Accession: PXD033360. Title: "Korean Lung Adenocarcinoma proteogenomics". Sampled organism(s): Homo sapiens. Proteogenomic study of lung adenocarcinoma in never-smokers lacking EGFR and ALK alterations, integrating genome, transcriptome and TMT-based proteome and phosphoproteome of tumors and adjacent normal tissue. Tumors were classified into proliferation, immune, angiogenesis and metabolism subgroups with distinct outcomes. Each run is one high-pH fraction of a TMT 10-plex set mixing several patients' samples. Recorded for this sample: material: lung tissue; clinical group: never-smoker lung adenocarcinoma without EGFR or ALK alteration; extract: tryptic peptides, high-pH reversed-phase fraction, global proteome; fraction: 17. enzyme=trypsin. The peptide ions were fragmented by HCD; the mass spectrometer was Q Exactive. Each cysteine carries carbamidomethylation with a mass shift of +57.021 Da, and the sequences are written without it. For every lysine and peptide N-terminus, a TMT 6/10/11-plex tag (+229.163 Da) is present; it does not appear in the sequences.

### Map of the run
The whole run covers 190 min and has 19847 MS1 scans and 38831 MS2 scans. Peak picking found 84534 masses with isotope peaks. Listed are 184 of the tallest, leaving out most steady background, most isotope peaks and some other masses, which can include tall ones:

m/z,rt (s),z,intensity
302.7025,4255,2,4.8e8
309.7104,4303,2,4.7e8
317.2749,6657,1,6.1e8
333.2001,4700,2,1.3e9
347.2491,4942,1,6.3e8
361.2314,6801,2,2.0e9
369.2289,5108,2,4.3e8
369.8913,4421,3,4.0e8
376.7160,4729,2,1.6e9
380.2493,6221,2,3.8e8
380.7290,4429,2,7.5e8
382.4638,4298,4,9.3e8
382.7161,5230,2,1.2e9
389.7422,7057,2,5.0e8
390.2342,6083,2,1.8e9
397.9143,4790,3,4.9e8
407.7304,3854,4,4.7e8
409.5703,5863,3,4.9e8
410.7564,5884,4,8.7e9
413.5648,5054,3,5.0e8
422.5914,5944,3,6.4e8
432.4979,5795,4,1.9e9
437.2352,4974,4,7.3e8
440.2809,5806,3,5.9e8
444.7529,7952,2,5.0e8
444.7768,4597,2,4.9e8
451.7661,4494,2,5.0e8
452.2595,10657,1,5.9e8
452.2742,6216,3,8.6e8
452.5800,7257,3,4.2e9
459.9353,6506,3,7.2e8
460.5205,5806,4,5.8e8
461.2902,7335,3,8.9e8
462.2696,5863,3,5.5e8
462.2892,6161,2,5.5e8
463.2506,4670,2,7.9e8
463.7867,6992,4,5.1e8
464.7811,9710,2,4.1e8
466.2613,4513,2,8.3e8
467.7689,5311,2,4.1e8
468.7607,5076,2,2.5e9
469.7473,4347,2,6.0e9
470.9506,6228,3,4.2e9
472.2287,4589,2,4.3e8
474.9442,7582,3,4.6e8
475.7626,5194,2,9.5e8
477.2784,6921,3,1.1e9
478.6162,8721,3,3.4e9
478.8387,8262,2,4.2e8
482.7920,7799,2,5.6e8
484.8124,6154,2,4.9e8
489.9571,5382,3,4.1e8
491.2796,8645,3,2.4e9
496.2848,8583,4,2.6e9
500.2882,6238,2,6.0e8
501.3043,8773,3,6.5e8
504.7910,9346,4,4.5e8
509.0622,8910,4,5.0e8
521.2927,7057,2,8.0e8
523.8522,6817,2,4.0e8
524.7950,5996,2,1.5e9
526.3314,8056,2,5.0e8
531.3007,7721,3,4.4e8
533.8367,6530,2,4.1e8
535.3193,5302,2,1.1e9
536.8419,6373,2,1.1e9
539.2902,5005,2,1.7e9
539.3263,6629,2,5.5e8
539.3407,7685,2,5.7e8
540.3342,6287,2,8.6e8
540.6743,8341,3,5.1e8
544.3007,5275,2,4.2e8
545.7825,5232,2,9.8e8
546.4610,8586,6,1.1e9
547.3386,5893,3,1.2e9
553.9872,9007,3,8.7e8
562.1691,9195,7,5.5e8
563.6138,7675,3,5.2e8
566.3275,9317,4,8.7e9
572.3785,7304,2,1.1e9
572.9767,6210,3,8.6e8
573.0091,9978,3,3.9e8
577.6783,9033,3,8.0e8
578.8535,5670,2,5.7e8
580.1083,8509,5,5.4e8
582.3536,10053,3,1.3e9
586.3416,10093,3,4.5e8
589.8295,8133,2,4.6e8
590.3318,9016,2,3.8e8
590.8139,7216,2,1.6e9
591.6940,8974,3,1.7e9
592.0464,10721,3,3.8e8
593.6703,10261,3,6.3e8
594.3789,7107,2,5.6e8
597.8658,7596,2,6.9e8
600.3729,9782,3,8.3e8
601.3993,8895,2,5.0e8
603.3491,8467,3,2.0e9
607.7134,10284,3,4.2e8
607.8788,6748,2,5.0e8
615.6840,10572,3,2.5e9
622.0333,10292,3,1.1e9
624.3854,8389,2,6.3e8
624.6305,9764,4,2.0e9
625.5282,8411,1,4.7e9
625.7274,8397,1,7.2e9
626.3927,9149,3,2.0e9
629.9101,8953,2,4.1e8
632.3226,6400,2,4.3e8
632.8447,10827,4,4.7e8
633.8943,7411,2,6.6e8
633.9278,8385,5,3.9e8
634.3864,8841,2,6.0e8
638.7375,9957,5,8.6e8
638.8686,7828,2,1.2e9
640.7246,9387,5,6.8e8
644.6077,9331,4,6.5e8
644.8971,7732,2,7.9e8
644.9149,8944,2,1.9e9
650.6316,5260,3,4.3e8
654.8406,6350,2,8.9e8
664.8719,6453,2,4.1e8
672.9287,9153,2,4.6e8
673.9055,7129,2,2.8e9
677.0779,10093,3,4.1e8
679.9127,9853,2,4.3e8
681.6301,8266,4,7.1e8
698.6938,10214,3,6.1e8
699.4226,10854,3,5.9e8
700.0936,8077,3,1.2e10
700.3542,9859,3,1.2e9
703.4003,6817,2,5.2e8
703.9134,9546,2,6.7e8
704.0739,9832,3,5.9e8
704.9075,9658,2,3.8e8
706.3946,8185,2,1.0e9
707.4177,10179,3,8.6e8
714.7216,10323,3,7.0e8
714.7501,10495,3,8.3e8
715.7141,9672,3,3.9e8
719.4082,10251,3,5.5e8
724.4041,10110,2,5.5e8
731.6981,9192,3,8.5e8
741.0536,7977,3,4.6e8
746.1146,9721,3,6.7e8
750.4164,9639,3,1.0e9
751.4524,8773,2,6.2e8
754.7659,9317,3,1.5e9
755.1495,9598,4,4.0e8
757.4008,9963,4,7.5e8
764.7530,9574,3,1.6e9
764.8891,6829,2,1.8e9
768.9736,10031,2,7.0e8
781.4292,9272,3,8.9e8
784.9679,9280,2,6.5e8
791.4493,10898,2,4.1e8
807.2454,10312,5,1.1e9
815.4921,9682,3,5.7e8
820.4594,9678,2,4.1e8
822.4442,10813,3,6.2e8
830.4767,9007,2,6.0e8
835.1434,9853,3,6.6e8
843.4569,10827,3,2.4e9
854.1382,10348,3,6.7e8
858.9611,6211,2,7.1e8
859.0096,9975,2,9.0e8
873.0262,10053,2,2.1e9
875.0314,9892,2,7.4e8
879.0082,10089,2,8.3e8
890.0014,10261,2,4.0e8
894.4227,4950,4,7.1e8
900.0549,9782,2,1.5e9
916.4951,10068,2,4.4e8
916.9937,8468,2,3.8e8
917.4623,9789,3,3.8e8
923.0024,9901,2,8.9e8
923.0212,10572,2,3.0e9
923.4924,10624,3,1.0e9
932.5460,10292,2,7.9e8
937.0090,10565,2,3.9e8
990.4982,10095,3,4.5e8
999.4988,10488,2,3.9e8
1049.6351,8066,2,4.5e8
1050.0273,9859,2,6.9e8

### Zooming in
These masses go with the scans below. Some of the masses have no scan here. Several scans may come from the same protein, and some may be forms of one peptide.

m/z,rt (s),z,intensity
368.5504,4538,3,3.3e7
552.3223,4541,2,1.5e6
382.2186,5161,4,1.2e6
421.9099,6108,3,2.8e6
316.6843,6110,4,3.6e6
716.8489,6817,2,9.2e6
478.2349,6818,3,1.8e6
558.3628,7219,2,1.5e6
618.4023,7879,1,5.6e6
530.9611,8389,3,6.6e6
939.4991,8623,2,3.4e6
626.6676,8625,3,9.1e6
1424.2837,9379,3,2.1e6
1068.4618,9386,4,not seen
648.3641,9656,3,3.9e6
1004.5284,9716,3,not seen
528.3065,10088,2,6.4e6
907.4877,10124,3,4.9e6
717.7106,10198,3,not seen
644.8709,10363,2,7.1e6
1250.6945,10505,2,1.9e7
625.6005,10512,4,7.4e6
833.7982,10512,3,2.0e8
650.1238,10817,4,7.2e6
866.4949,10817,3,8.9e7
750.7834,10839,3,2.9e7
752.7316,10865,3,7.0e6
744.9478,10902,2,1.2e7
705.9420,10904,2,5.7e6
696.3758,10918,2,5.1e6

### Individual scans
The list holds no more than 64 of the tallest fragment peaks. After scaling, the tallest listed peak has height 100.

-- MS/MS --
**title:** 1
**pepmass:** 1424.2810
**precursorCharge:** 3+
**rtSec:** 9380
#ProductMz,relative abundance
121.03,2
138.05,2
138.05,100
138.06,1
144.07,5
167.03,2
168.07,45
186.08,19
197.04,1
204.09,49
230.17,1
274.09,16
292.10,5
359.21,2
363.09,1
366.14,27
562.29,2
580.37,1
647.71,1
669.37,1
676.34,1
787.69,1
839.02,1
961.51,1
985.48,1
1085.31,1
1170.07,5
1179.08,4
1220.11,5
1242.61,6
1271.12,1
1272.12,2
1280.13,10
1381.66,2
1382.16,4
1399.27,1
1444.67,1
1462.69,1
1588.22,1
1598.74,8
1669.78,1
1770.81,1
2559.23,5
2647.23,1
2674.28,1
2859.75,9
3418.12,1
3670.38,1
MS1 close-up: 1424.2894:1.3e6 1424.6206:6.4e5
Likeliest peptide: EN(+1913.68)LTAPGSDSAVFFEQGTTR at M+1
Certainty: 90%
Also possible: none in contention
Peak annotations: 138.05 is HexNAc fragment oxonium; 144.07 is HexNAc fragment oxonium; 168.07 is HexNAc-2H2O oxonium; 186.08 is HexNAc-H2O oxonium; 204.09 is HexNAc oxonium; 230.17 is intact tag; 274.09 is NeuAc-H2O oxonium; 292.10 is NeuAc oxonium; 359.21 is b1+; 366.14 is HexHexNAc oxonium; 562.29 is y5+; 669.37 is b4-H2O+; 985.48 is y8+; 1242.61 is y11+; 1280.13 is Y1++; 1381.66 is Y2++; 1382.16 is Y2++ isotope; 1444.67 is y13+; 1462.69 is Y3++; 1598.74 is y15+; 1669.78 is y16+; 1770.81 is y17+; 2559.23 is Y1+

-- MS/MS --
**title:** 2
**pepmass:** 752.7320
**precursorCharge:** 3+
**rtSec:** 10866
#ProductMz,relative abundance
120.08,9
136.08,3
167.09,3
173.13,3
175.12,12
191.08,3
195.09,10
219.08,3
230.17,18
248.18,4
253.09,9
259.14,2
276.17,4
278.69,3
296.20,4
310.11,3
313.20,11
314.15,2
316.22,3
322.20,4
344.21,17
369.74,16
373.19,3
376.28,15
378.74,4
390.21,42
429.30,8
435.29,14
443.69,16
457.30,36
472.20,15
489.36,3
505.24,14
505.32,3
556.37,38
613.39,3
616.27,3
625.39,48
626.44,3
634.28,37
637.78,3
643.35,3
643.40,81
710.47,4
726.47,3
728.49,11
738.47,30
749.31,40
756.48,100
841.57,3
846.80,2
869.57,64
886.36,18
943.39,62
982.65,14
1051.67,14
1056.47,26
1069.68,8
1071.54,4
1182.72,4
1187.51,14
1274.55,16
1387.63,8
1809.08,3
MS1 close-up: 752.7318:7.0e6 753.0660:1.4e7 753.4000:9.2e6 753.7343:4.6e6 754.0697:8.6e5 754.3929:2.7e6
Likeliest peptide: NIVSLLLSMLGHDEDNTR
Certainty: 99%
Also possible: none in contention
Peak annotations: 167.09 is int GH-CO; 175.12 is y1+; 191.08 is int SM-CO; 195.09 is int GH; 219.08 is int SM; 230.17 is intact tag; 253.09 is int HD; 259.14 is y2-NH3+; 276.17 is y2+; 310.11 is int GHD; 316.22 is a1+; 344.21 is b1+; 373.19 is y3-NH3+; 390.21 is y3+; 429.30 is a2+; 443.69 is y7++; 457.30 is b2+; 472.20 is y8++; 505.24 is y4+; 556.37 is b3+; 616.27 is y5-H2O+; 625.39 is b4-H2O+; 634.28 is y5+; 637.78 is y11++; 643.40 is b4+; 728.49 is a5+; 738.47 is b5-H2O+; 749.31 is y6+; 756.48 is b5+; 841.57 is a6+; 869.57 is b6+; 886.36 is y7+; 943.39 is y8+; 982.65 is b7+; 1051.67 is b8-H2O+; 1056.47 is y9+; 1069.68 is b8+; 1182.72 is b9-H2O+; 1187.51 is y10+; 1274.55 is y11+; 1387.63 is y12+

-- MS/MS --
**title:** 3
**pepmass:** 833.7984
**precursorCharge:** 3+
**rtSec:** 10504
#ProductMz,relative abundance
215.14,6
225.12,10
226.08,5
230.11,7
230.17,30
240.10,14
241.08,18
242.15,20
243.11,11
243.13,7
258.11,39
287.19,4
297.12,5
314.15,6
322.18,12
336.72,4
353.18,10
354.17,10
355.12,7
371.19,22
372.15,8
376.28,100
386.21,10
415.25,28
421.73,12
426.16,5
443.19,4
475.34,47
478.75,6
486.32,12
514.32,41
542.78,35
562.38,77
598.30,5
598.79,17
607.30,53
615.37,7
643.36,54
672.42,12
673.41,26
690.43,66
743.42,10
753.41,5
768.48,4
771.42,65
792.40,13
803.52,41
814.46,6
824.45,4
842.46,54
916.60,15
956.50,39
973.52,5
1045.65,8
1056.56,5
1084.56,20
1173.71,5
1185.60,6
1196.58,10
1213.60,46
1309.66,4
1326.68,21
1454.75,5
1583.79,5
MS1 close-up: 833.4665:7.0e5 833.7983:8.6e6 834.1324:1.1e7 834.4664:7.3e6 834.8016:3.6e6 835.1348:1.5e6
Likeliest peptide: GQVEQANQELQELIQSVK
Certainty: 99%
Also possible: none in contention
Peak annotations: 215.14 is int EL-CO; 225.12 is int EL-H2O; 230.11 is int EQ-CO; 230.17 is intact tag; 240.10 is int EQ-H2O; 242.15 is int LQ; 243.11 is int NQ; 243.13 is int EL; 258.11 is int EQ; 287.19 is b1+; 314.15 is int QAN; 336.72 is y4-H2O++; 353.18 is int QEL-H2O; 371.19 is int QEL; 372.15 is int NQE; 376.28 is y1+; 415.25 is b2+; 443.19 is int EQAN; 475.34 is y2+; 486.32 is a3+; 514.32 is b3+; 562.38 is y3+; 615.37 is a4+; 643.36 is b4+; 672.42 is y4-H2O+; 673.41 is y4-NH3+; 690.43 is y4+; 743.42 is a5+; 753.41 is b5-H2O+; 771.42 is b5+; 803.52 is y5+; 814.46 is a6+; 824.45 is b6-H2O+; 842.46 is b6+; 916.60 is y6+; 956.50 is b7+; 1045.65 is y7+; 1056.56 is a8+; 1084.56 is b8+; 1173.71 is y8+; 1185.60 is a9+; 1196.58 is b9-NH3+; 1213.60 is b9+; 1309.66 is b10-NH3+; 1326.68 is b10+; 1454.75 is b11+; 1583.79 is b12+

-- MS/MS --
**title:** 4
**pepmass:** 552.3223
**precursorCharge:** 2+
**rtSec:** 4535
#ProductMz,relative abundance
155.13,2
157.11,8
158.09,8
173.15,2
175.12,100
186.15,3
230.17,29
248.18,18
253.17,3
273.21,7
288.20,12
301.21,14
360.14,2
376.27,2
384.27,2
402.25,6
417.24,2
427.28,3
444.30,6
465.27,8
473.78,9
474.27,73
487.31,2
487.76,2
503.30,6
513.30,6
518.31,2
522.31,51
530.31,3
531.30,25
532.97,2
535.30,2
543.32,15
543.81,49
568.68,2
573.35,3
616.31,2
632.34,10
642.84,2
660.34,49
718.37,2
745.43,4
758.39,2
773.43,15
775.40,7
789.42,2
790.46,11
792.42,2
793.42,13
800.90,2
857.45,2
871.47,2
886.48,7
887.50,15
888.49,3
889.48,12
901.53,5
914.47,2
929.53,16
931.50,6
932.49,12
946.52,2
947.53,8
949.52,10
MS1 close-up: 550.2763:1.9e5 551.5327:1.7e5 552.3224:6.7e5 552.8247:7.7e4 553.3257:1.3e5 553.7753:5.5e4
Likeliest peptide: ATEELRR
Certainty: 90%
Also possible: none in contention
Peak annotations: 157.11 is y1-H2O+; 158.09 is y1-NH3+; 175.12 is y1+; 230.17 is intact tag; 273.21 is a1+; 301.21 is b1+; 360.14 is int TEE; 402.25 is b2+; 427.28 is y3-NH3+; 444.30 is y3+; 465.27 is b6++; 503.30 is a3+; 531.30 is b3+; 543.32 is p-H2O++; 543.81 is p-NH3++; 573.35 is y4+; 632.34 is a4+; 660.34 is b4+; 745.43 is a5+; 773.43 is b5+; 901.53 is a6+; 929.53 is b6+

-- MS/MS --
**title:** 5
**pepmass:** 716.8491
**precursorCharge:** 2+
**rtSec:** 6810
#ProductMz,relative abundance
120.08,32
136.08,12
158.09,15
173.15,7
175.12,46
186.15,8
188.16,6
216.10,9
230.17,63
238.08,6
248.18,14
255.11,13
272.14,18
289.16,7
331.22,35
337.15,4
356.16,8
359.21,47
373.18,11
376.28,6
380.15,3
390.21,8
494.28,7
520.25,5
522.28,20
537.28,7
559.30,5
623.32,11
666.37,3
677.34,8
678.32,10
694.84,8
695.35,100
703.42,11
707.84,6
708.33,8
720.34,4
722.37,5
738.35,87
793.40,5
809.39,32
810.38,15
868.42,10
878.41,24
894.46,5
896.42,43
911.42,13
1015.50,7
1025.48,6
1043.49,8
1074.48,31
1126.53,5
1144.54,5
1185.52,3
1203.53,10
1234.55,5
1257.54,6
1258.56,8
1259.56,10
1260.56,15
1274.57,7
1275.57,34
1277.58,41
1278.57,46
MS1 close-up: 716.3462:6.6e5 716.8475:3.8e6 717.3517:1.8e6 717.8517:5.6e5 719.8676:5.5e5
Likeliest peptide: EYTDASFTNR
Certainty: 99%
Also possible: none in contention
Peak annotations: 120.08 is imm(F); 136.08 is imm(Y); 158.09 is y1-NH3+; 175.12 is y1+; 216.10 is int TN; 230.17 is intact tag; 272.14 is y2-NH3+; 289.16 is y2+; 331.22 is a1+; 359.21 is b1+; 373.18 is y3-NH3+; 380.15 is int YTD; 390.21 is y3+; 494.28 is a2+; 520.25 is y4-NH3+; 522.28 is b2+; 537.28 is y4+; 623.32 is b3+; 677.34 is y6-H2O+; 678.32 is y6-NH3+; 695.35 is y6+; 707.84 is p-H2O++; 708.33 is p-NH3++; 720.34 is b4-H2O+; 738.35 is b4+; 809.39 is b5+; 810.38 is y7+; 868.42 is a6+; 878.41 is b6-H2O+; 896.42 is b6+; 911.42 is y8+; 1015.50 is a7+; 1025.48 is b7-H2O+; 1043.49 is b7+; 1074.48 is y9+; 1126.53 is b8-H2O+; 1144.54 is b8+

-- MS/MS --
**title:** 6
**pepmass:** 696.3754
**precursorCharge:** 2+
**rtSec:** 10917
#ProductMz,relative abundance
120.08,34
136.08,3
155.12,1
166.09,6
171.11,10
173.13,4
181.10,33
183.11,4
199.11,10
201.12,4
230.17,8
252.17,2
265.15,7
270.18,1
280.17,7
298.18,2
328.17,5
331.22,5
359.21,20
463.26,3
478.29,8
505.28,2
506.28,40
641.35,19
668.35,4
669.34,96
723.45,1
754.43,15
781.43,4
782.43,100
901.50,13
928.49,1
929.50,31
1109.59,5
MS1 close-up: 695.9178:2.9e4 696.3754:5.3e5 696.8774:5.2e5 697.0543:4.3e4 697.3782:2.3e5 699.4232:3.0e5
Likeliest peptide: EFYLFPTVF
Certainty: 99%
Also possible: none in contention
Peak annotations: 120.08 is imm(F); 136.08 is imm(Y); 166.09 is y1+; 171.11 is int PT-CO; 173.13 is int TV-CO; 181.10 is int PT-H2O; 183.11 is int TV-H2O; 199.11 is int PT; 201.12 is int TV; 230.17 is intact tag; 265.15 is y2+; 280.17 is int PTV-H2O; 298.18 is int PTV; 331.22 is a1+; 359.21 is b1+; 463.26 is y4+; 478.29 is a2+; 506.28 is b2+; 641.35 is a3+; 669.34 is b3+; 754.43 is a4+; 782.43 is b4+; 901.50 is a5+; 929.50 is b5+; 1109.59 is b7-H2O+

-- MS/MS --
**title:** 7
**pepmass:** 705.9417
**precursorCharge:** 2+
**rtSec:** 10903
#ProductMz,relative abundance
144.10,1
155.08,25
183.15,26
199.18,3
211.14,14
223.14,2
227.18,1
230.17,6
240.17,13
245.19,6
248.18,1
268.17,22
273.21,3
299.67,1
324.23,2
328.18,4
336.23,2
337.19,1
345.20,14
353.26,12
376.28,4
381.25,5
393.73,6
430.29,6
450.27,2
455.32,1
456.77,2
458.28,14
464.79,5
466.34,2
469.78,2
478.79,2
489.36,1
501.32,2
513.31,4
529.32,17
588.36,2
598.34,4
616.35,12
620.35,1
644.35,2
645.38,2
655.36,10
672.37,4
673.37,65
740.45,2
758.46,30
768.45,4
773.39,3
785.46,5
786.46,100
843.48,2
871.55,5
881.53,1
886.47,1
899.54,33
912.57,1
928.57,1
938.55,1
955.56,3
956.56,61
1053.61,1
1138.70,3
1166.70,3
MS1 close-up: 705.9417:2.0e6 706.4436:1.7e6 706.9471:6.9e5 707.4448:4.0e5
Likeliest peptide: DIASGLIGPLII
Certainty: 98%
Also possible: none in contention
Peak annotations: 155.08 is int GP; 183.15 is int PL-CO; 211.14 is int PL; 227.18 is y2-H2O+; 230.17 is intact tag; 245.19 is y2+; 268.17 is int IGP; 324.23 is int PLI; 345.20 is b1+; 381.25 is int LIGP; 430.29 is a2+; 455.32 is y4+; 458.28 is b2+; 501.32 is a3+; 529.32 is b3+; 588.36 is a4+; 598.34 is b4-H2O+; 616.35 is b4+; 645.38 is a5+; 655.36 is b5-H2O+; 673.37 is b5+; 758.46 is a6+; 768.45 is b6-H2O+; 786.46 is b6+; 871.55 is a7+; 881.53 is b7-H2O+; 899.54 is b7+; 928.57 is a8+; 938.55 is b8-H2O+; 956.56 is b8+; 1053.61 is b9+; 1138.70 is a10+; 1166.70 is b10+

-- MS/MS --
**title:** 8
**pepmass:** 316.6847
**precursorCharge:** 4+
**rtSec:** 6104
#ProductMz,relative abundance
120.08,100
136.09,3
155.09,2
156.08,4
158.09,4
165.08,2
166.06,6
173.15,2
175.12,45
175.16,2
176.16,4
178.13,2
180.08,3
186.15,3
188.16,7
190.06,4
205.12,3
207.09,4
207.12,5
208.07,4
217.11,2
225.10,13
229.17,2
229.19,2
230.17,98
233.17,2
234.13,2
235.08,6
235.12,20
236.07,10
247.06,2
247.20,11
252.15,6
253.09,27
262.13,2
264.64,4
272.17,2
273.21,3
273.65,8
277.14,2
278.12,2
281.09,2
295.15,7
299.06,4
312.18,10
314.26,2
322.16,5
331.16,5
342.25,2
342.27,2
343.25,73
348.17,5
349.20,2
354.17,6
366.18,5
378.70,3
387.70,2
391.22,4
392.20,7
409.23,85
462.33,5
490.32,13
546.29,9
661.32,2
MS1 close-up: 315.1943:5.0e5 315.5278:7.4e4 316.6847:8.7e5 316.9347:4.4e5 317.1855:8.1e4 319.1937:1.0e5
Likeliest peptide: LFLDHPHR
Certainty: 99%
Also possible: none in contention
Peak annotations: 120.08 is imm(F); 158.09 is y1-NH3+; 175.12 is y1+; 205.12 is y3++; 207.12 is int HP-CO; 225.10 is int DH-CO; 230.17 is intact tag; 235.12 is int HP; 253.09 is int DH; 273.65 is y4++; 295.15 is y2-NH3+; 312.18 is y2+; 331.16 is y5++; 343.25 is b1+; 366.18 is int LDH; 378.70 is y6-H2O++; 387.70 is y6++; 391.22 is y3-H2O+; 392.20 is y3-NH3+; 409.23 is y3+; 462.33 is a2+; 490.32 is b2+; 546.29 is y4+; 661.32 is y5+

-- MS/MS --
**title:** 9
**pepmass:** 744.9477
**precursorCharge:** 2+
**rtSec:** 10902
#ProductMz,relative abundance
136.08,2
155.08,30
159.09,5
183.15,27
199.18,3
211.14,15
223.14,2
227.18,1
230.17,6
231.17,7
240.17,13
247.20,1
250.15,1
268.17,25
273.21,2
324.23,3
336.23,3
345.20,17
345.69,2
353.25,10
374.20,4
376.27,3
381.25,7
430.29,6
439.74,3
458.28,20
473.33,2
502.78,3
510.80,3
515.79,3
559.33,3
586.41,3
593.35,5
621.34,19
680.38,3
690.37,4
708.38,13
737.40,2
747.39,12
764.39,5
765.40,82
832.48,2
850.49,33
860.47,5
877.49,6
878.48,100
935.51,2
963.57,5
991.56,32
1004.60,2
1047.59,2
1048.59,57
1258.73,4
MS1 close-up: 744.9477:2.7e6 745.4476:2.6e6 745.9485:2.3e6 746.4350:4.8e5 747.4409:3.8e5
Likeliest peptide: DLYSGLIGPLIV
Certainty: 99%
Also possible: none in contention
Peak annotations: 136.08 is imm(Y); 155.08 is int GP; 183.15 is int PL-CO; 199.18 is int LI-CO; 211.14 is int PL; 227.18 is int LI; 230.17 is intact tag; 231.17 is y2+; 268.17 is int IGP; 324.23 is int PLI; 345.20 is b1+; 381.25 is int LIGP; 430.29 is a2+; 458.28 is b2+; 593.35 is a3+; 621.34 is b3+; 680.38 is a4+; 690.37 is b4-H2O+; 708.38 is b4+; 737.40 is a5+; 747.39 is b5-H2O+; 765.40 is b5+; 850.49 is a6+; 860.47 is b6-H2O+; 878.48 is b6+; 963.57 is a7+; 991.56 is b7+; 1048.59 is b8+; 1258.73 is b10+

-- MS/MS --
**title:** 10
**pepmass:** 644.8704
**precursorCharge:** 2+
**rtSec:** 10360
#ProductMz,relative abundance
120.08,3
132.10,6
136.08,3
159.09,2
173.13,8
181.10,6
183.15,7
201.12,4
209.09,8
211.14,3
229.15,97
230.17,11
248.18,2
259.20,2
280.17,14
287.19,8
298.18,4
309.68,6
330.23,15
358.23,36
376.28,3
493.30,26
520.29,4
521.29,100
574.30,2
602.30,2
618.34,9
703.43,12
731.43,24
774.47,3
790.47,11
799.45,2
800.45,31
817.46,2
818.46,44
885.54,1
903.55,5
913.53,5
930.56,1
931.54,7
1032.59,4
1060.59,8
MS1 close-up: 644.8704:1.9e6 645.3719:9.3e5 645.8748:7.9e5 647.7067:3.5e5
Likeliest peptide: GAYPLSIEPI
Certainty: 99%
Also possible: none in contention
Peak annotations: 132.10 is y1+; 136.08 is imm(Y); 173.13 is int LS-CO; 201.12 is int LS; 211.14 is y2-H2O+; 229.15 is y2+; 230.17 is intact tag; 259.20 is a1+; 280.17 is int PLS-H2O; 287.19 is b1+; 298.18 is int PLS; 330.23 is a2+; 358.23 is b2+; 493.30 is a3+; 521.29 is b3+; 618.34 is b4+; 703.43 is a5+; 731.43 is b5+; 790.47 is a6+; 800.45 is b6-H2O+; 818.46 is b6+; 903.55 is a7+; 913.53 is b7-H2O+; 931.54 is b7+; 1032.59 is a8+; 1060.59 is b8+

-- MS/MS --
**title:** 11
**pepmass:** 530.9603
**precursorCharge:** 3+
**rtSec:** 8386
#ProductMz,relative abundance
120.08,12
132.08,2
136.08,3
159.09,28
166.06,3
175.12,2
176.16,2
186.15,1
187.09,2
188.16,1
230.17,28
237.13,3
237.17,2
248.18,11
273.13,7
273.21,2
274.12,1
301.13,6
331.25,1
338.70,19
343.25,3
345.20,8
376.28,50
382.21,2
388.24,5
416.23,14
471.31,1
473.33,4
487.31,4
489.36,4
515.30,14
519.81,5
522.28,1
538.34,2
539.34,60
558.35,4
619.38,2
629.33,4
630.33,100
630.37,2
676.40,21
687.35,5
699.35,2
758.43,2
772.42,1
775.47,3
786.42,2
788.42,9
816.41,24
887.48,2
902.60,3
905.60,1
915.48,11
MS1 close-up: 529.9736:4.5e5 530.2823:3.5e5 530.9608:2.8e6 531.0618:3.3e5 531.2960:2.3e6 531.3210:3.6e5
Likeliest peptide: DAVDWVHYK
Certainty: 99%
Also possible: none in contention
Peak annotations: 136.08 is imm(Y); 159.09 is imm(W); 230.17 is intact tag; 237.13 is int VH; 273.13 is int HY-CO; 301.13 is int HY; 338.70 is y3++; 345.20 is b1+; 376.28 is y1+; 388.24 is y4++; 416.23 is b2+; 487.31 is a3+; 515.30 is b3+; 539.34 is y2+; 630.33 is b4+; 676.40 is y3+; 775.47 is y4+; 788.42 is a5+; 816.41 is b5+; 887.48 is a6+; 915.48 is b6+

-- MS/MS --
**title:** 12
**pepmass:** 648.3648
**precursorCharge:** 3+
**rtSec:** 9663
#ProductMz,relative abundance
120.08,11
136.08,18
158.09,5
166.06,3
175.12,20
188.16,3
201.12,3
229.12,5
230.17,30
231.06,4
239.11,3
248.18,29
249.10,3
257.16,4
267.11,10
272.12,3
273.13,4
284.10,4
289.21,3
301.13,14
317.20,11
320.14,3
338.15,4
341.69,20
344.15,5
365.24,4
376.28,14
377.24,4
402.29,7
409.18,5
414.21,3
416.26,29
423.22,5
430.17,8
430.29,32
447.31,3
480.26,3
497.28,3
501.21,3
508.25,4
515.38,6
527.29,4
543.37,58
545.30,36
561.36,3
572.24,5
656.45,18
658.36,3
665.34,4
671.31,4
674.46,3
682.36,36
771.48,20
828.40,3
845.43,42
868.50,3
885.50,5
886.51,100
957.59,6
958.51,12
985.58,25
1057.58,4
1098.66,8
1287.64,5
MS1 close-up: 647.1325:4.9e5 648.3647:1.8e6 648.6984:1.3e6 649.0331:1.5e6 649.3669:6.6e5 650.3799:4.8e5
Likeliest peptide: SLLIDDVIYHEAAVR
Certainty: 99%
Also possible: none in contention
Peak annotations: 136.08 is imm(Y); 158.09 is y1-NH3+; 175.12 is y1+; 201.12 is int ID-CO; 229.12 is int ID; 230.17 is intact tag; 231.06 is int DD; 239.11 is int HE-CO; 249.10 is int HE-H2O; 257.16 is y2-NH3+; 267.11 is int HE; 272.12 is int EAA; 273.13 is int YH-CO; 289.21 is a1+; 301.13 is int YH; 317.20 is b1+; 320.14 is int HEA-H2O; 338.15 is int HEA; 341.69 is y6++; 344.15 is int IDD; 402.29 is a2+; 409.18 is int HEAA; 414.21 is y7-H2O++; 416.26 is y4+; 423.22 is y7++; 430.17 is int YHE; 430.29 is b2+; 501.21 is int YHEA; 515.38 is a3+; 527.29 is y5-H2O+; 543.37 is b3+; 545.30 is y5+; 656.45 is b4+; 665.34 is y6-NH3+; 682.36 is y6+; 771.48 is b5+; 828.40 is y7-NH3+; 845.43 is y7+; 868.50 is b6-H2O+; 886.51 is b6+; 957.59 is a7+; 958.51 is y8+; 985.58 is b7+; 1057.58 is y9+; 1098.66 is b8+; 1287.64 is y11+

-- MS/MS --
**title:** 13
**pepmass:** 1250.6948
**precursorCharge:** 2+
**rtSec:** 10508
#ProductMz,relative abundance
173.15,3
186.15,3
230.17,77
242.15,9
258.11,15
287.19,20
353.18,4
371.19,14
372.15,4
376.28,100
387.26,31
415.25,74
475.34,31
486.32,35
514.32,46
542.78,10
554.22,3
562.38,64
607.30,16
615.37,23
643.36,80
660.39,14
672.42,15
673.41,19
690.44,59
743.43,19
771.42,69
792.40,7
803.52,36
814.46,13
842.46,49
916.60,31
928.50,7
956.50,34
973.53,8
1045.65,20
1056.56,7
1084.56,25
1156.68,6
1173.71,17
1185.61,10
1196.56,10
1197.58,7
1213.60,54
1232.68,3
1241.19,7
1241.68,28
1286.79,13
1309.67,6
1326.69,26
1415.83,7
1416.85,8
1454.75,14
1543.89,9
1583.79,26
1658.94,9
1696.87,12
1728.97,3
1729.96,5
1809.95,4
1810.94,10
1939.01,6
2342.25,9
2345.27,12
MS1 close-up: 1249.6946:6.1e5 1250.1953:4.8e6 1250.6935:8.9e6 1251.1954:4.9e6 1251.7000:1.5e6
Likeliest peptide: GQVEQANQELQELIQSVK at M+1
Certainty: 99%
Also possible: none in contention
Peak annotations: 230.17 is intact tag; 242.15 is int LQ; 258.11 is int EQ; 287.19 is b1+; 353.18 is int QEL-H2O; 371.19 is int QEL; 372.15 is int NQE; 376.28 is y1+; 387.26 is a2+; 415.25 is b2+; 475.34 is y2+; 486.32 is a3+; 514.32 is b3+; 562.38 is y3+; 615.37 is a4+; 643.36 is b4+; 672.42 is y4-H2O+; 673.41 is y4-NH3+; 690.44 is y4+; 743.43 is a5+; 771.42 is b5+; 803.52 is y5+; 814.46 is a6+; 842.46 is b6+; 916.60 is y6+; 928.50 is a7+; 956.50 is b7+; 1045.65 is y7+; 1056.56 is a8+; 1084.56 is b8+; 1156.68 is y8-NH3+; 1173.71 is y8+; 1185.61 is a9+; 1213.60 is b9+; 1241.19 is p-H2O++; 1241.68 is p-NH3++; 1286.79 is y9+; 1309.67 is b10-NH3+; 1326.69 is b10+; 1415.83 is y10+; 1416.85 is y10+ isotope; 1454.75 is b11+; 1543.89 is y11+; 1583.79 is b12+; 1696.87 is b13+; 1728.97 is y13+; 1809.95 is b14+; 1810.94 is b14+ isotope

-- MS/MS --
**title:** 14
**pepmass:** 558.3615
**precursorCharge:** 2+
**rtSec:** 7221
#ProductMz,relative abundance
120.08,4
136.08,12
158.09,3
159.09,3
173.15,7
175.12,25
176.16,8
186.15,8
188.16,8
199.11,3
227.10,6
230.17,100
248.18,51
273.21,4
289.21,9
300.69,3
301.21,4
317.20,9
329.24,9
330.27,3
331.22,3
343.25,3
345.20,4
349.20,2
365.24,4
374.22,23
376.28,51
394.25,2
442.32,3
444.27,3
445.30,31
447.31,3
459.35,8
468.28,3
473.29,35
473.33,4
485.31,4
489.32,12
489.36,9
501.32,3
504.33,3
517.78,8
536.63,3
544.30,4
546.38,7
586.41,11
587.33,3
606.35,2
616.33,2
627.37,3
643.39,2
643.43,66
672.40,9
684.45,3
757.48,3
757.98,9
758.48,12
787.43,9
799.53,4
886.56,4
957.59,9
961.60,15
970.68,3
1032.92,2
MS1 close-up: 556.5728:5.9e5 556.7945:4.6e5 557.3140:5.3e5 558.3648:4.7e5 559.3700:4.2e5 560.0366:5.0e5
Likeliest peptide: SGVPGLK
Certainty: 80%
Also possible: SGVPGIK, probability 15%
These differ only by I and L, which have the same mass.
Peak annotations (best match): 230.17 is intact tag; 289.21 is a1+; 317.20 is b1+; 374.22 is b2+; 376.28 is y1+; 445.30 is a3+; 473.29 is b3+; 489.36 is y2+; 546.38 is y3+; 627.37 is b5+; 643.43 is y4+; 799.53 is y6+

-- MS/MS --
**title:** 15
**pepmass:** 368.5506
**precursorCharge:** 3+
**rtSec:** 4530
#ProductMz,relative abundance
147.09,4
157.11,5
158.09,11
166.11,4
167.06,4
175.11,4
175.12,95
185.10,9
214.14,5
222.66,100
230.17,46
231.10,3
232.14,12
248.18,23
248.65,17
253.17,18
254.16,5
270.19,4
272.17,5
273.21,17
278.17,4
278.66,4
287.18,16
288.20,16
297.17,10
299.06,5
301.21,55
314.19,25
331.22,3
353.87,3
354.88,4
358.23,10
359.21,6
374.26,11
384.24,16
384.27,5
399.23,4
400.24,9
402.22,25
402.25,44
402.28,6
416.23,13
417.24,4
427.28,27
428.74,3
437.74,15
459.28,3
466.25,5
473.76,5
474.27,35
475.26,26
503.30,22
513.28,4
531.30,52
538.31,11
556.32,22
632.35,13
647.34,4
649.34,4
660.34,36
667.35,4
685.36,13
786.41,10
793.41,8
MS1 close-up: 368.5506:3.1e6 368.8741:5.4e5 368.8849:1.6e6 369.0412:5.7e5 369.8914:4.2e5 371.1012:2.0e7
The same neutral mass as scan 4, in a different charge state and at about the same time. Recurring here: that scan's b1+, b2+, b3+, b4+ and y1+.
Likeliest peptide: ATEELRR
Certainty: 99%
Also possible: none in contention
Peak annotations: 157.11 is y1-H2O+; 158.09 is y1-NH3+; 166.11 is y2++; 175.12 is y1+; 214.14 is y3-NH3++; 222.66 is y3++; 230.17 is intact tag; 231.10 is int TE; 270.19 is int LR; 273.21 is a1+; 278.17 is y4-H2O++; 278.66 is y4-NH3++; 287.18 is y4++; 301.21 is b1+; 314.19 is y2-NH3+; 331.22 is y2+; 374.26 is a2+; 384.24 is b2-H2O+; 399.23 is int ELR; 402.22 is y6++; 402.25 is b2+; 427.28 is y3-NH3+; 503.30 is a3+; 513.28 is b3-H2O+; 531.30 is b3+; 556.32 is y4-NH3+; 632.35 is a4+; 660.34 is b4+; 685.36 is y5-NH3+; 786.41 is y6-NH3+

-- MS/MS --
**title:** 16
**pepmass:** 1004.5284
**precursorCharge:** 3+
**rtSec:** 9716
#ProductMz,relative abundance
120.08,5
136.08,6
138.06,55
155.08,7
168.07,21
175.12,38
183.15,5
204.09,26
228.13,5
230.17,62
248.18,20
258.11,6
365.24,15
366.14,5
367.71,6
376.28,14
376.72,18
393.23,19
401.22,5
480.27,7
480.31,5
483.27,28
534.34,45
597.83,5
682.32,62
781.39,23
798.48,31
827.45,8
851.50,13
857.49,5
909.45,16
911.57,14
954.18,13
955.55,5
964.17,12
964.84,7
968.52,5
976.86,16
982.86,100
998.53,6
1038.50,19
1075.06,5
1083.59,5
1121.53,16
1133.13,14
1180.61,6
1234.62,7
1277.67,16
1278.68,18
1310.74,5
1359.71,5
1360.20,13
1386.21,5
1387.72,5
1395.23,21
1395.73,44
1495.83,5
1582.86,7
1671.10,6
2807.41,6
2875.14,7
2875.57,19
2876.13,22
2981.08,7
Likeliest peptide: YSSDVQEM(+15.99)ILSSATADRIPIAVSGVR at M+1
Certainty: 90%
Also possible: none in contention
Peak annotations: 136.08 is imm(Y); 175.12 is y1+; 230.17 is intact tag; 365.24 is a1+; 393.23 is b1+; 401.22 is y4-NH3+; 480.27 is b2+; 534.34 is y10++; 682.32 is b4+; 781.39 is b5+; 798.48 is y8+; 909.45 is b6+; 911.57 is y9+; 982.86 is p-CH4SO+++; 998.53 is p-NH3+++; 1038.50 is b7+; 1121.53 is b8-CH4SO+; 1234.62 is b9-CH4SO+; 1360.20 is b24-H2O++; 1495.83 is y15-NH3+; 1582.86 is y16-NH3+

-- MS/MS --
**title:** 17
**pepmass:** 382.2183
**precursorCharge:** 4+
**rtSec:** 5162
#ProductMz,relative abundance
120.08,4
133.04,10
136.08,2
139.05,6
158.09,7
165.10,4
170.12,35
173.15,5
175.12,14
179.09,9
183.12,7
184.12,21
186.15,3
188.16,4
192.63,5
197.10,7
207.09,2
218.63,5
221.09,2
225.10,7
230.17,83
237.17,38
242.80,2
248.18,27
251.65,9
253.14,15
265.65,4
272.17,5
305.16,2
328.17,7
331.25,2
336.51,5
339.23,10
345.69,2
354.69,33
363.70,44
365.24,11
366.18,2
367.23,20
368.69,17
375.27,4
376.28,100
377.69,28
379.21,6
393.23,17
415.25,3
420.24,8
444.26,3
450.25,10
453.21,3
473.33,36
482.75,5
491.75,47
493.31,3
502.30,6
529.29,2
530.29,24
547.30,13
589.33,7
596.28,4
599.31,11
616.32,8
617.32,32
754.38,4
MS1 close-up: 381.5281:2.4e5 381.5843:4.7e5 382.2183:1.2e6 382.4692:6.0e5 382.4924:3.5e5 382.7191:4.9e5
Likeliest peptide: YHSHIDAPK
Certainty: 99%
Also possible: none in contention
Peak annotations: 136.08 is imm(Y); 197.10 is int HS-CO; 207.09 is int HS-H2O; 225.10 is int HS; 230.17 is intact tag; 237.17 is y2++; 265.65 is b2++; 328.17 is b6+++; 365.24 is a1+; 366.18 is int HID; 368.69 is b4-H2O++; 376.28 is y1+; 377.69 is b4++; 393.23 is b1+; 453.21 is int SHID; 473.33 is y2+; 482.75 is b6-H2O++; 491.75 is b6++; 502.30 is a2+; 530.29 is b2+; 589.33 is a3+; 599.31 is b3-H2O+; 617.32 is b3+; 754.38 is b4+

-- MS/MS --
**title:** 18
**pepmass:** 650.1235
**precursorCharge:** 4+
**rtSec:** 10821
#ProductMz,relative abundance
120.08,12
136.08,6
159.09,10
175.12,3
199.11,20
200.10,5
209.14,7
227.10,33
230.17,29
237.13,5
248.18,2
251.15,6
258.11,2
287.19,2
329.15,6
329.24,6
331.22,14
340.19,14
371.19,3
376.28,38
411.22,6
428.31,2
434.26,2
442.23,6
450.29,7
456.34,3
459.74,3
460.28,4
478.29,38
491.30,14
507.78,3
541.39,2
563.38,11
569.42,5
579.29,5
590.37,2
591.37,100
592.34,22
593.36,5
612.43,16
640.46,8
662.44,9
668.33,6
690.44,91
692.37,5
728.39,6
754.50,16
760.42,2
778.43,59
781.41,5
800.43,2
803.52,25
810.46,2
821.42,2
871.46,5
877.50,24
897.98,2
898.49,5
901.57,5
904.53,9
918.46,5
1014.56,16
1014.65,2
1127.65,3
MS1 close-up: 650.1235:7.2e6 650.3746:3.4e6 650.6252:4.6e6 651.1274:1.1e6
Likeliest peptide: TFLVIPELAQELHVWTDK
Certainty: 99%
Also possible: none in contention
Peak annotations: 120.08 is imm(F); 159.09 is imm(W); 199.11 is int PE-CO; 200.10 is int AQ; 209.14 is int HV-CO; 227.10 is int PE; 230.17 is intact tag; 237.13 is int HV; 251.15 is int LH; 258.11 is int QE; 329.15 is int AQE; 331.22 is b1+; 340.19 is int IPE; 371.19 is int QEL; 376.28 is y1+; 411.22 is int PELA; 442.23 is int ELAQ; 450.29 is a2+; 460.28 is b2-H2O+; 478.29 is b2+; 491.30 is y2+; 507.78 is y6++; 563.38 is a3+; 591.37 is b3+; 662.44 is a4+; 668.33 is int PELAQE; 690.44 is b4+; 728.39 is y10++; 760.42 is y4-H2O+; 778.43 is y4+; 803.52 is b5+; 877.50 is y5+; 897.98 is y13++; 1014.56 is y6+; 1127.65 is y7+
Likely also present: ILLANFLAQTEALM(+15.99)R, charge 3, m/z 650.37; its peaks: 175.12 is y1+; 456.34 is b2+; 569.42 is b3+; 640.46 is b4+; 754.50 is b5+; 901.57 is b6+; 1014.65 is b7+

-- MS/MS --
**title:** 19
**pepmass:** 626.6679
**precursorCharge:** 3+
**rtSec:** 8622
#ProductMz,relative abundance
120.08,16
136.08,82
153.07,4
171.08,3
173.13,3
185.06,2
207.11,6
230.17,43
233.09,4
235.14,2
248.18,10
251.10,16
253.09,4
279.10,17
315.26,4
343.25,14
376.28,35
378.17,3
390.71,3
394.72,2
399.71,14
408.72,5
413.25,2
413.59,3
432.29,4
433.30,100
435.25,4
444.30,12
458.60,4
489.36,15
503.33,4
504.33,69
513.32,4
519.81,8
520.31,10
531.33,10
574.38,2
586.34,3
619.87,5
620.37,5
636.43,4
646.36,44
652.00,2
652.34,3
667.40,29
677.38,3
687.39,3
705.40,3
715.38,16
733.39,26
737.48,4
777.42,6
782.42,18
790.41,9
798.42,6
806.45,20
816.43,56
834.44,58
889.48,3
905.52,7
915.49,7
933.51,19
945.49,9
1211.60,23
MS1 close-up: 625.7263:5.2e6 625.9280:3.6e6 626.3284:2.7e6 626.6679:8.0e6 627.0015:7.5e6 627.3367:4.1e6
Likeliest peptide: LTSDSTVYDYAGK
Certainty: 99%
Also possible: none in contention
Peak annotations: 136.08 is imm(Y); 230.17 is intact tag; 251.10 is int YD-CO; 279.10 is int YD; 315.26 is a1+; 343.25 is b1+; 376.28 is y1+; 378.17 is int VYD; 433.30 is y2+; 444.30 is b2+; 503.33 is a3+; 504.33 is y3+; 513.32 is b3-H2O+; 531.33 is b3+; 646.36 is b4+; 667.40 is y4+; 705.40 is a5+; 715.38 is b5-H2O+; 733.39 is b5+; 782.42 is y5+; 806.45 is a6+; 816.43 is b6-H2O+; 834.44 is b6+; 905.52 is a7+; 915.49 is b7-H2O+; 933.51 is b7+; 945.49 is y6+; 1211.60 is b9+

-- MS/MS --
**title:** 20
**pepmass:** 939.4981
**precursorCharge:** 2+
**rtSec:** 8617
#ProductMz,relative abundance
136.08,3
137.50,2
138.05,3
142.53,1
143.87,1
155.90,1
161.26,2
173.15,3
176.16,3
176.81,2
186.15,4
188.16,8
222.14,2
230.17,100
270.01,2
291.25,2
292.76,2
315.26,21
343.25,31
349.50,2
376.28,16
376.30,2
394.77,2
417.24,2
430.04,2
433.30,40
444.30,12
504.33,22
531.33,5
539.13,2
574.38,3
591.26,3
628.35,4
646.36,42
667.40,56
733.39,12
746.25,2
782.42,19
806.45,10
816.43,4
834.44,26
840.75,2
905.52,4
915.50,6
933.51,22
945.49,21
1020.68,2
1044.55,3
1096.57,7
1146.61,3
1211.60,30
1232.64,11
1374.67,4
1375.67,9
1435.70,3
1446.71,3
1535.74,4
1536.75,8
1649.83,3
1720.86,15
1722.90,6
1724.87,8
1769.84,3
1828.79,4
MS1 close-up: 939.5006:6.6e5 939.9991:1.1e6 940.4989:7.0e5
The same neutral mass as scan 19, at another charge and at about the same time. Recurring here: that scan's b7+, b9+, y1+, y2+, y3+, y4+, y5+ and y6+.
Likeliest peptide: LTSDSTVYDYAGK
Certainty: 99%
Also possible: none in contention
Peak annotations: 136.08 is imm(Y); 230.17 is intact tag; 315.26 is a1+; 343.25 is b1+; 376.28 is y1+; 433.30 is y2+; 444.30 is b2+; 504.33 is y3+; 531.33 is b3+; 628.35 is b4-H2O+; 646.36 is b4+; 667.40 is y4+; 733.39 is b5+; 782.42 is y5+; 806.45 is a6+; 816.43 is b6-H2O+; 834.44 is b6+; 905.52 is a7+; 915.50 is b7-H2O+; 933.51 is b7+; 945.49 is y6+; 1044.55 is y7+; 1096.57 is b8+; 1211.60 is b9+; 1232.64 is y9+; 1374.67 is b10+; 1535.74 is y12+

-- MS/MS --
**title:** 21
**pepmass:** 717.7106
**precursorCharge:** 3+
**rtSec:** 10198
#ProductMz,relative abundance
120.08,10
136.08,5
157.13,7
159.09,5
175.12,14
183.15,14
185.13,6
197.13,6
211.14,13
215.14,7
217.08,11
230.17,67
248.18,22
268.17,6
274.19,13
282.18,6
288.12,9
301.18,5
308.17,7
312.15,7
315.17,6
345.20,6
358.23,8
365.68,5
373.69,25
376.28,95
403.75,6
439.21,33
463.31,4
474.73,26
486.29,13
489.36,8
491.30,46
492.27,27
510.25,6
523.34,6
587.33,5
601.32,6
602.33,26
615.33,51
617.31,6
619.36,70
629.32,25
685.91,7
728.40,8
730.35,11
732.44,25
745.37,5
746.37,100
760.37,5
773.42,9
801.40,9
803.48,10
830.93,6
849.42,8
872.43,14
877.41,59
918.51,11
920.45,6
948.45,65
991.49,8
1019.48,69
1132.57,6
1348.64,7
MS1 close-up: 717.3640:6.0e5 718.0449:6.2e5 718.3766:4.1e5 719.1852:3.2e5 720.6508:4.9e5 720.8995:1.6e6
Likeliest peptide: QQEMMAALTDAIQDK
Certainty: 99%
Also possible: none in contention
Peak annotations: 157.13 is int AL-CO; 185.13 is int AL; 197.13 is int LT-H2O; 215.14 is int LT; 217.08 is int TD; 230.17 is intact tag; 288.12 is int TDA; 301.18 is y3-H2O++; 358.23 is b1+; 376.28 is y1+; 486.29 is b2+; 491.30 is y2+; 587.33 is a3+; 615.33 is b3+; 619.36 is y3+; 732.44 is y4+; 746.37 is b4+; 803.48 is y5+; 849.42 is a5+; 877.41 is b5+; 918.51 is y6+; 920.45 is a6+; 948.45 is b6+; 991.49 is a7+; 1019.48 is b7+; 1132.57 is b8+; 1348.64 is b10+

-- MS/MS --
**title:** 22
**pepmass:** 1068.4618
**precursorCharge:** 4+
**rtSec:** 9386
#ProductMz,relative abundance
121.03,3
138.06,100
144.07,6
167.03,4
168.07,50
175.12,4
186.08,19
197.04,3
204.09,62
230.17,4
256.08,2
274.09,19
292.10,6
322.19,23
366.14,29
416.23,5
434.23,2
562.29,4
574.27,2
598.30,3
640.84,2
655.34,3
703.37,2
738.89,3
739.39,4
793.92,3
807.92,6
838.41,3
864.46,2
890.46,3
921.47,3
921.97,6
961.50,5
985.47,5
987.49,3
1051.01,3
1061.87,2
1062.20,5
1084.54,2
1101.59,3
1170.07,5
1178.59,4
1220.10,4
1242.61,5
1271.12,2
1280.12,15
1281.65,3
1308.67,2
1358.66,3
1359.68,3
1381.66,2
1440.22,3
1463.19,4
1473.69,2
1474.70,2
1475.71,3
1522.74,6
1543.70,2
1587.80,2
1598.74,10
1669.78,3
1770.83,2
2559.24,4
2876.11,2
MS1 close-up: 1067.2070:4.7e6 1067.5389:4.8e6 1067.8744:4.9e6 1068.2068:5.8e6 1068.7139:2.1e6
Likeliest peptide: EN(+1913.68)LTAPGSDSAVFFEQGTTR at M+1
Certainty: 90%
Also possible: none in contention
Peak annotations: 138.06 is HexNAc fragment oxonium; 144.07 is HexNAc fragment oxonium; 168.07 is HexNAc-2H2O oxonium; 175.12 is y1+; 186.08 is HexNAc-H2O oxonium; 204.09 is HexNAc oxonium; 230.17 is intact tag; 274.09 is NeuAc-H2O oxonium; 292.10 is NeuAc oxonium; 366.14 is HexHexNAc oxonium; 434.23 is y4+; 562.29 is y5+; 838.41 is y7+; 985.47 is y8+; 1084.54 is y9+; 1178.59 is Y0++; 1242.61 is y11+; 1280.12 is Y1++; 1381.66 is Y2++; 1598.74 is y15+; 1669.78 is y16+; 1770.83 is y17+; 2559.24 is Y1+

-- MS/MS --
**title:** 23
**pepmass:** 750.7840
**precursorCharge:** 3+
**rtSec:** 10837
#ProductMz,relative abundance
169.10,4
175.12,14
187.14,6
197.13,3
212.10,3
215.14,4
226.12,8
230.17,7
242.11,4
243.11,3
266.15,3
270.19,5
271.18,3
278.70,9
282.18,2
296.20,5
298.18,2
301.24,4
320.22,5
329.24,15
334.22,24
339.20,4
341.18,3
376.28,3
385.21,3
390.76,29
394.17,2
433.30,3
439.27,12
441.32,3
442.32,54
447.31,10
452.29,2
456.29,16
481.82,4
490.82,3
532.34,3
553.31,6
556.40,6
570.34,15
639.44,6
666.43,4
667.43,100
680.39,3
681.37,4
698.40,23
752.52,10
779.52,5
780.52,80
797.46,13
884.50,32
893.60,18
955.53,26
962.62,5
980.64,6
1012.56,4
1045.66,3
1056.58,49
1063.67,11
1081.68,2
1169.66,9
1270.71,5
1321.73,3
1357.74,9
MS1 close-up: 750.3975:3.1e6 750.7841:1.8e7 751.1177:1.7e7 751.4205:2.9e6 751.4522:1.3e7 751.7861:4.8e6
Likeliest peptide: VLPQLISTITASVQNPALR
Certainty: 99%
Also possible: none in contention
Peak annotations: 169.10 is int PA; 175.12 is y1+; 187.14 is int TI-CO; 197.13 is int TI-H2O; 212.10 is int NP; 215.14 is int TI; 226.12 is int PQ; 230.17 is intact tag; 243.11 is int QN; 270.19 is y2-H2O+; 271.18 is y2-NH3+; 282.18 is int PAL; 301.24 is a1+; 329.24 is b1+; 339.20 is int LPQ; 439.27 is y4-NH3+; 442.32 is b2+; 452.29 is int LPQL; 456.29 is y4+; 553.31 is y5-NH3+; 570.34 is y5+; 639.44 is a4+; 667.43 is b4+; 681.37 is y6-NH3+; 698.40 is y6+; 752.52 is a5+; 780.52 is b5+; 797.46 is y7+; 884.50 is y8+; 893.60 is b6+; 955.53 is y9+; 962.62 is b7-H2O+; 980.64 is b7+; 1056.58 is y10+; 1063.67 is b8-H2O+; 1081.68 is b8+; 1169.66 is y11+; 1270.71 is y12+; 1357.74 is y13+

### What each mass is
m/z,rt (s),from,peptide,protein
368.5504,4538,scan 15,ATEELRR,LAMB2 (or a close relative)
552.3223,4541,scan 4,ATEELRR,LAMB2 (or a close relative)
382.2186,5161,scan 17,YHSHIDAPK,CP (or a close relative)
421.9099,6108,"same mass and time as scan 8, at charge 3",LFLDHPHR,GCN1
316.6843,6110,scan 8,LFLDHPHR,GCN1
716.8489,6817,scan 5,EYTDASFTNR,CP
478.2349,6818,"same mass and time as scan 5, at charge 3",EYTDASFTNR,CP
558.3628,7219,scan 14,SGVPGLK (I or L uncertain),GCN1 (or a close relative)
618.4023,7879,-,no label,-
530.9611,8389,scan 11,DAVDWVHYK,NT5C2
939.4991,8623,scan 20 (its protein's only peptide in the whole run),LTSDSTVYDYAGK,COX7A2L (rests on one peptide)
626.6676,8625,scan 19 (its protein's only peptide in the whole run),LTSDSTVYDYAGK,COX7A2L (rests on one peptide)
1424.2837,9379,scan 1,EN(+1913.68)LTAPGSDSAVFFEQGTTR at M+1,CP
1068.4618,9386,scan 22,EN(+1913.68)LTAPGSDSAVFFEQGTTR at M+1,CP
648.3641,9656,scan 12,SLLIDDVIYHEAAVR,GCN1
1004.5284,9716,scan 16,YSSDVQEM(+15.99)ILSSATADRIPIAVSGVR at M+1,GCN1
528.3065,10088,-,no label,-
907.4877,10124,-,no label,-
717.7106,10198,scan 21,QQEMMAALTDAIQDK,GCN1
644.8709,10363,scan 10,GAYPLSIEPI,CP
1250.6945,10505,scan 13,GQVEQANQELQELIQSVK at M+1,LAMB2
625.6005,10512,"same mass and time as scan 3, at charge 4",GQVEQANQELQELIQSVK,LAMB2
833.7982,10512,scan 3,GQVEQANQELQELIQSVK,LAMB2
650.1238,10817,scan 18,TFLVIPELAQELHVWTDK,NT5C2
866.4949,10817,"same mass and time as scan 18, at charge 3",TFLVIPELAQELHVWTDK,NT5C2
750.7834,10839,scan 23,VLPQLISTITASVQNPALR,GCN1
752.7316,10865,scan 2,NIVSLLLSMLGHDEDNTR,GCN1
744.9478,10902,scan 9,DLYSGLIGPLIV,CP
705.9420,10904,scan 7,DIASGLIGPLII,CP (or a close relative)
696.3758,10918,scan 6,EFYLFPTVF,CP

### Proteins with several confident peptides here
- Scans 1, 5, 6, 7, 9, 10, 17 and 22: 7 peptides of Ceruloplasmin (CP, P00450). These scans cover residues 179-199, 396-415, 427-436, 469-478, 577-585 and 888-899 of its 1065 residues. 2 of the peptides could also come from a close relative.
- Scans 2, 8, 12, 14, 16, 21 and 23: 7 peptides of Stalled ribosome sensor GCN1 (GCN1, Q92616). These scans cover residues 549-556, 651-657, 738-756, 1162-1176, 1415-1429, 2426-2443 and 2505-2530 of its 2671 residues. 1 of the peptides could also come from a close relative.
- Scans 3, 4, 13 and 15: 2 peptides of Laminin subunit beta-2 (LAMB2, P55268). These scans cover residues 1261-1267 and 1503-1520 of its 1798 residues. 1 of the peptides could also come from a close relative.
- Scans 11 and 18: 2 peptides of Cytosolic purine 5'-nucleotidase (NT5C2, P49902). These scans cover residues 203-211 and 368-385 of its 561 residues.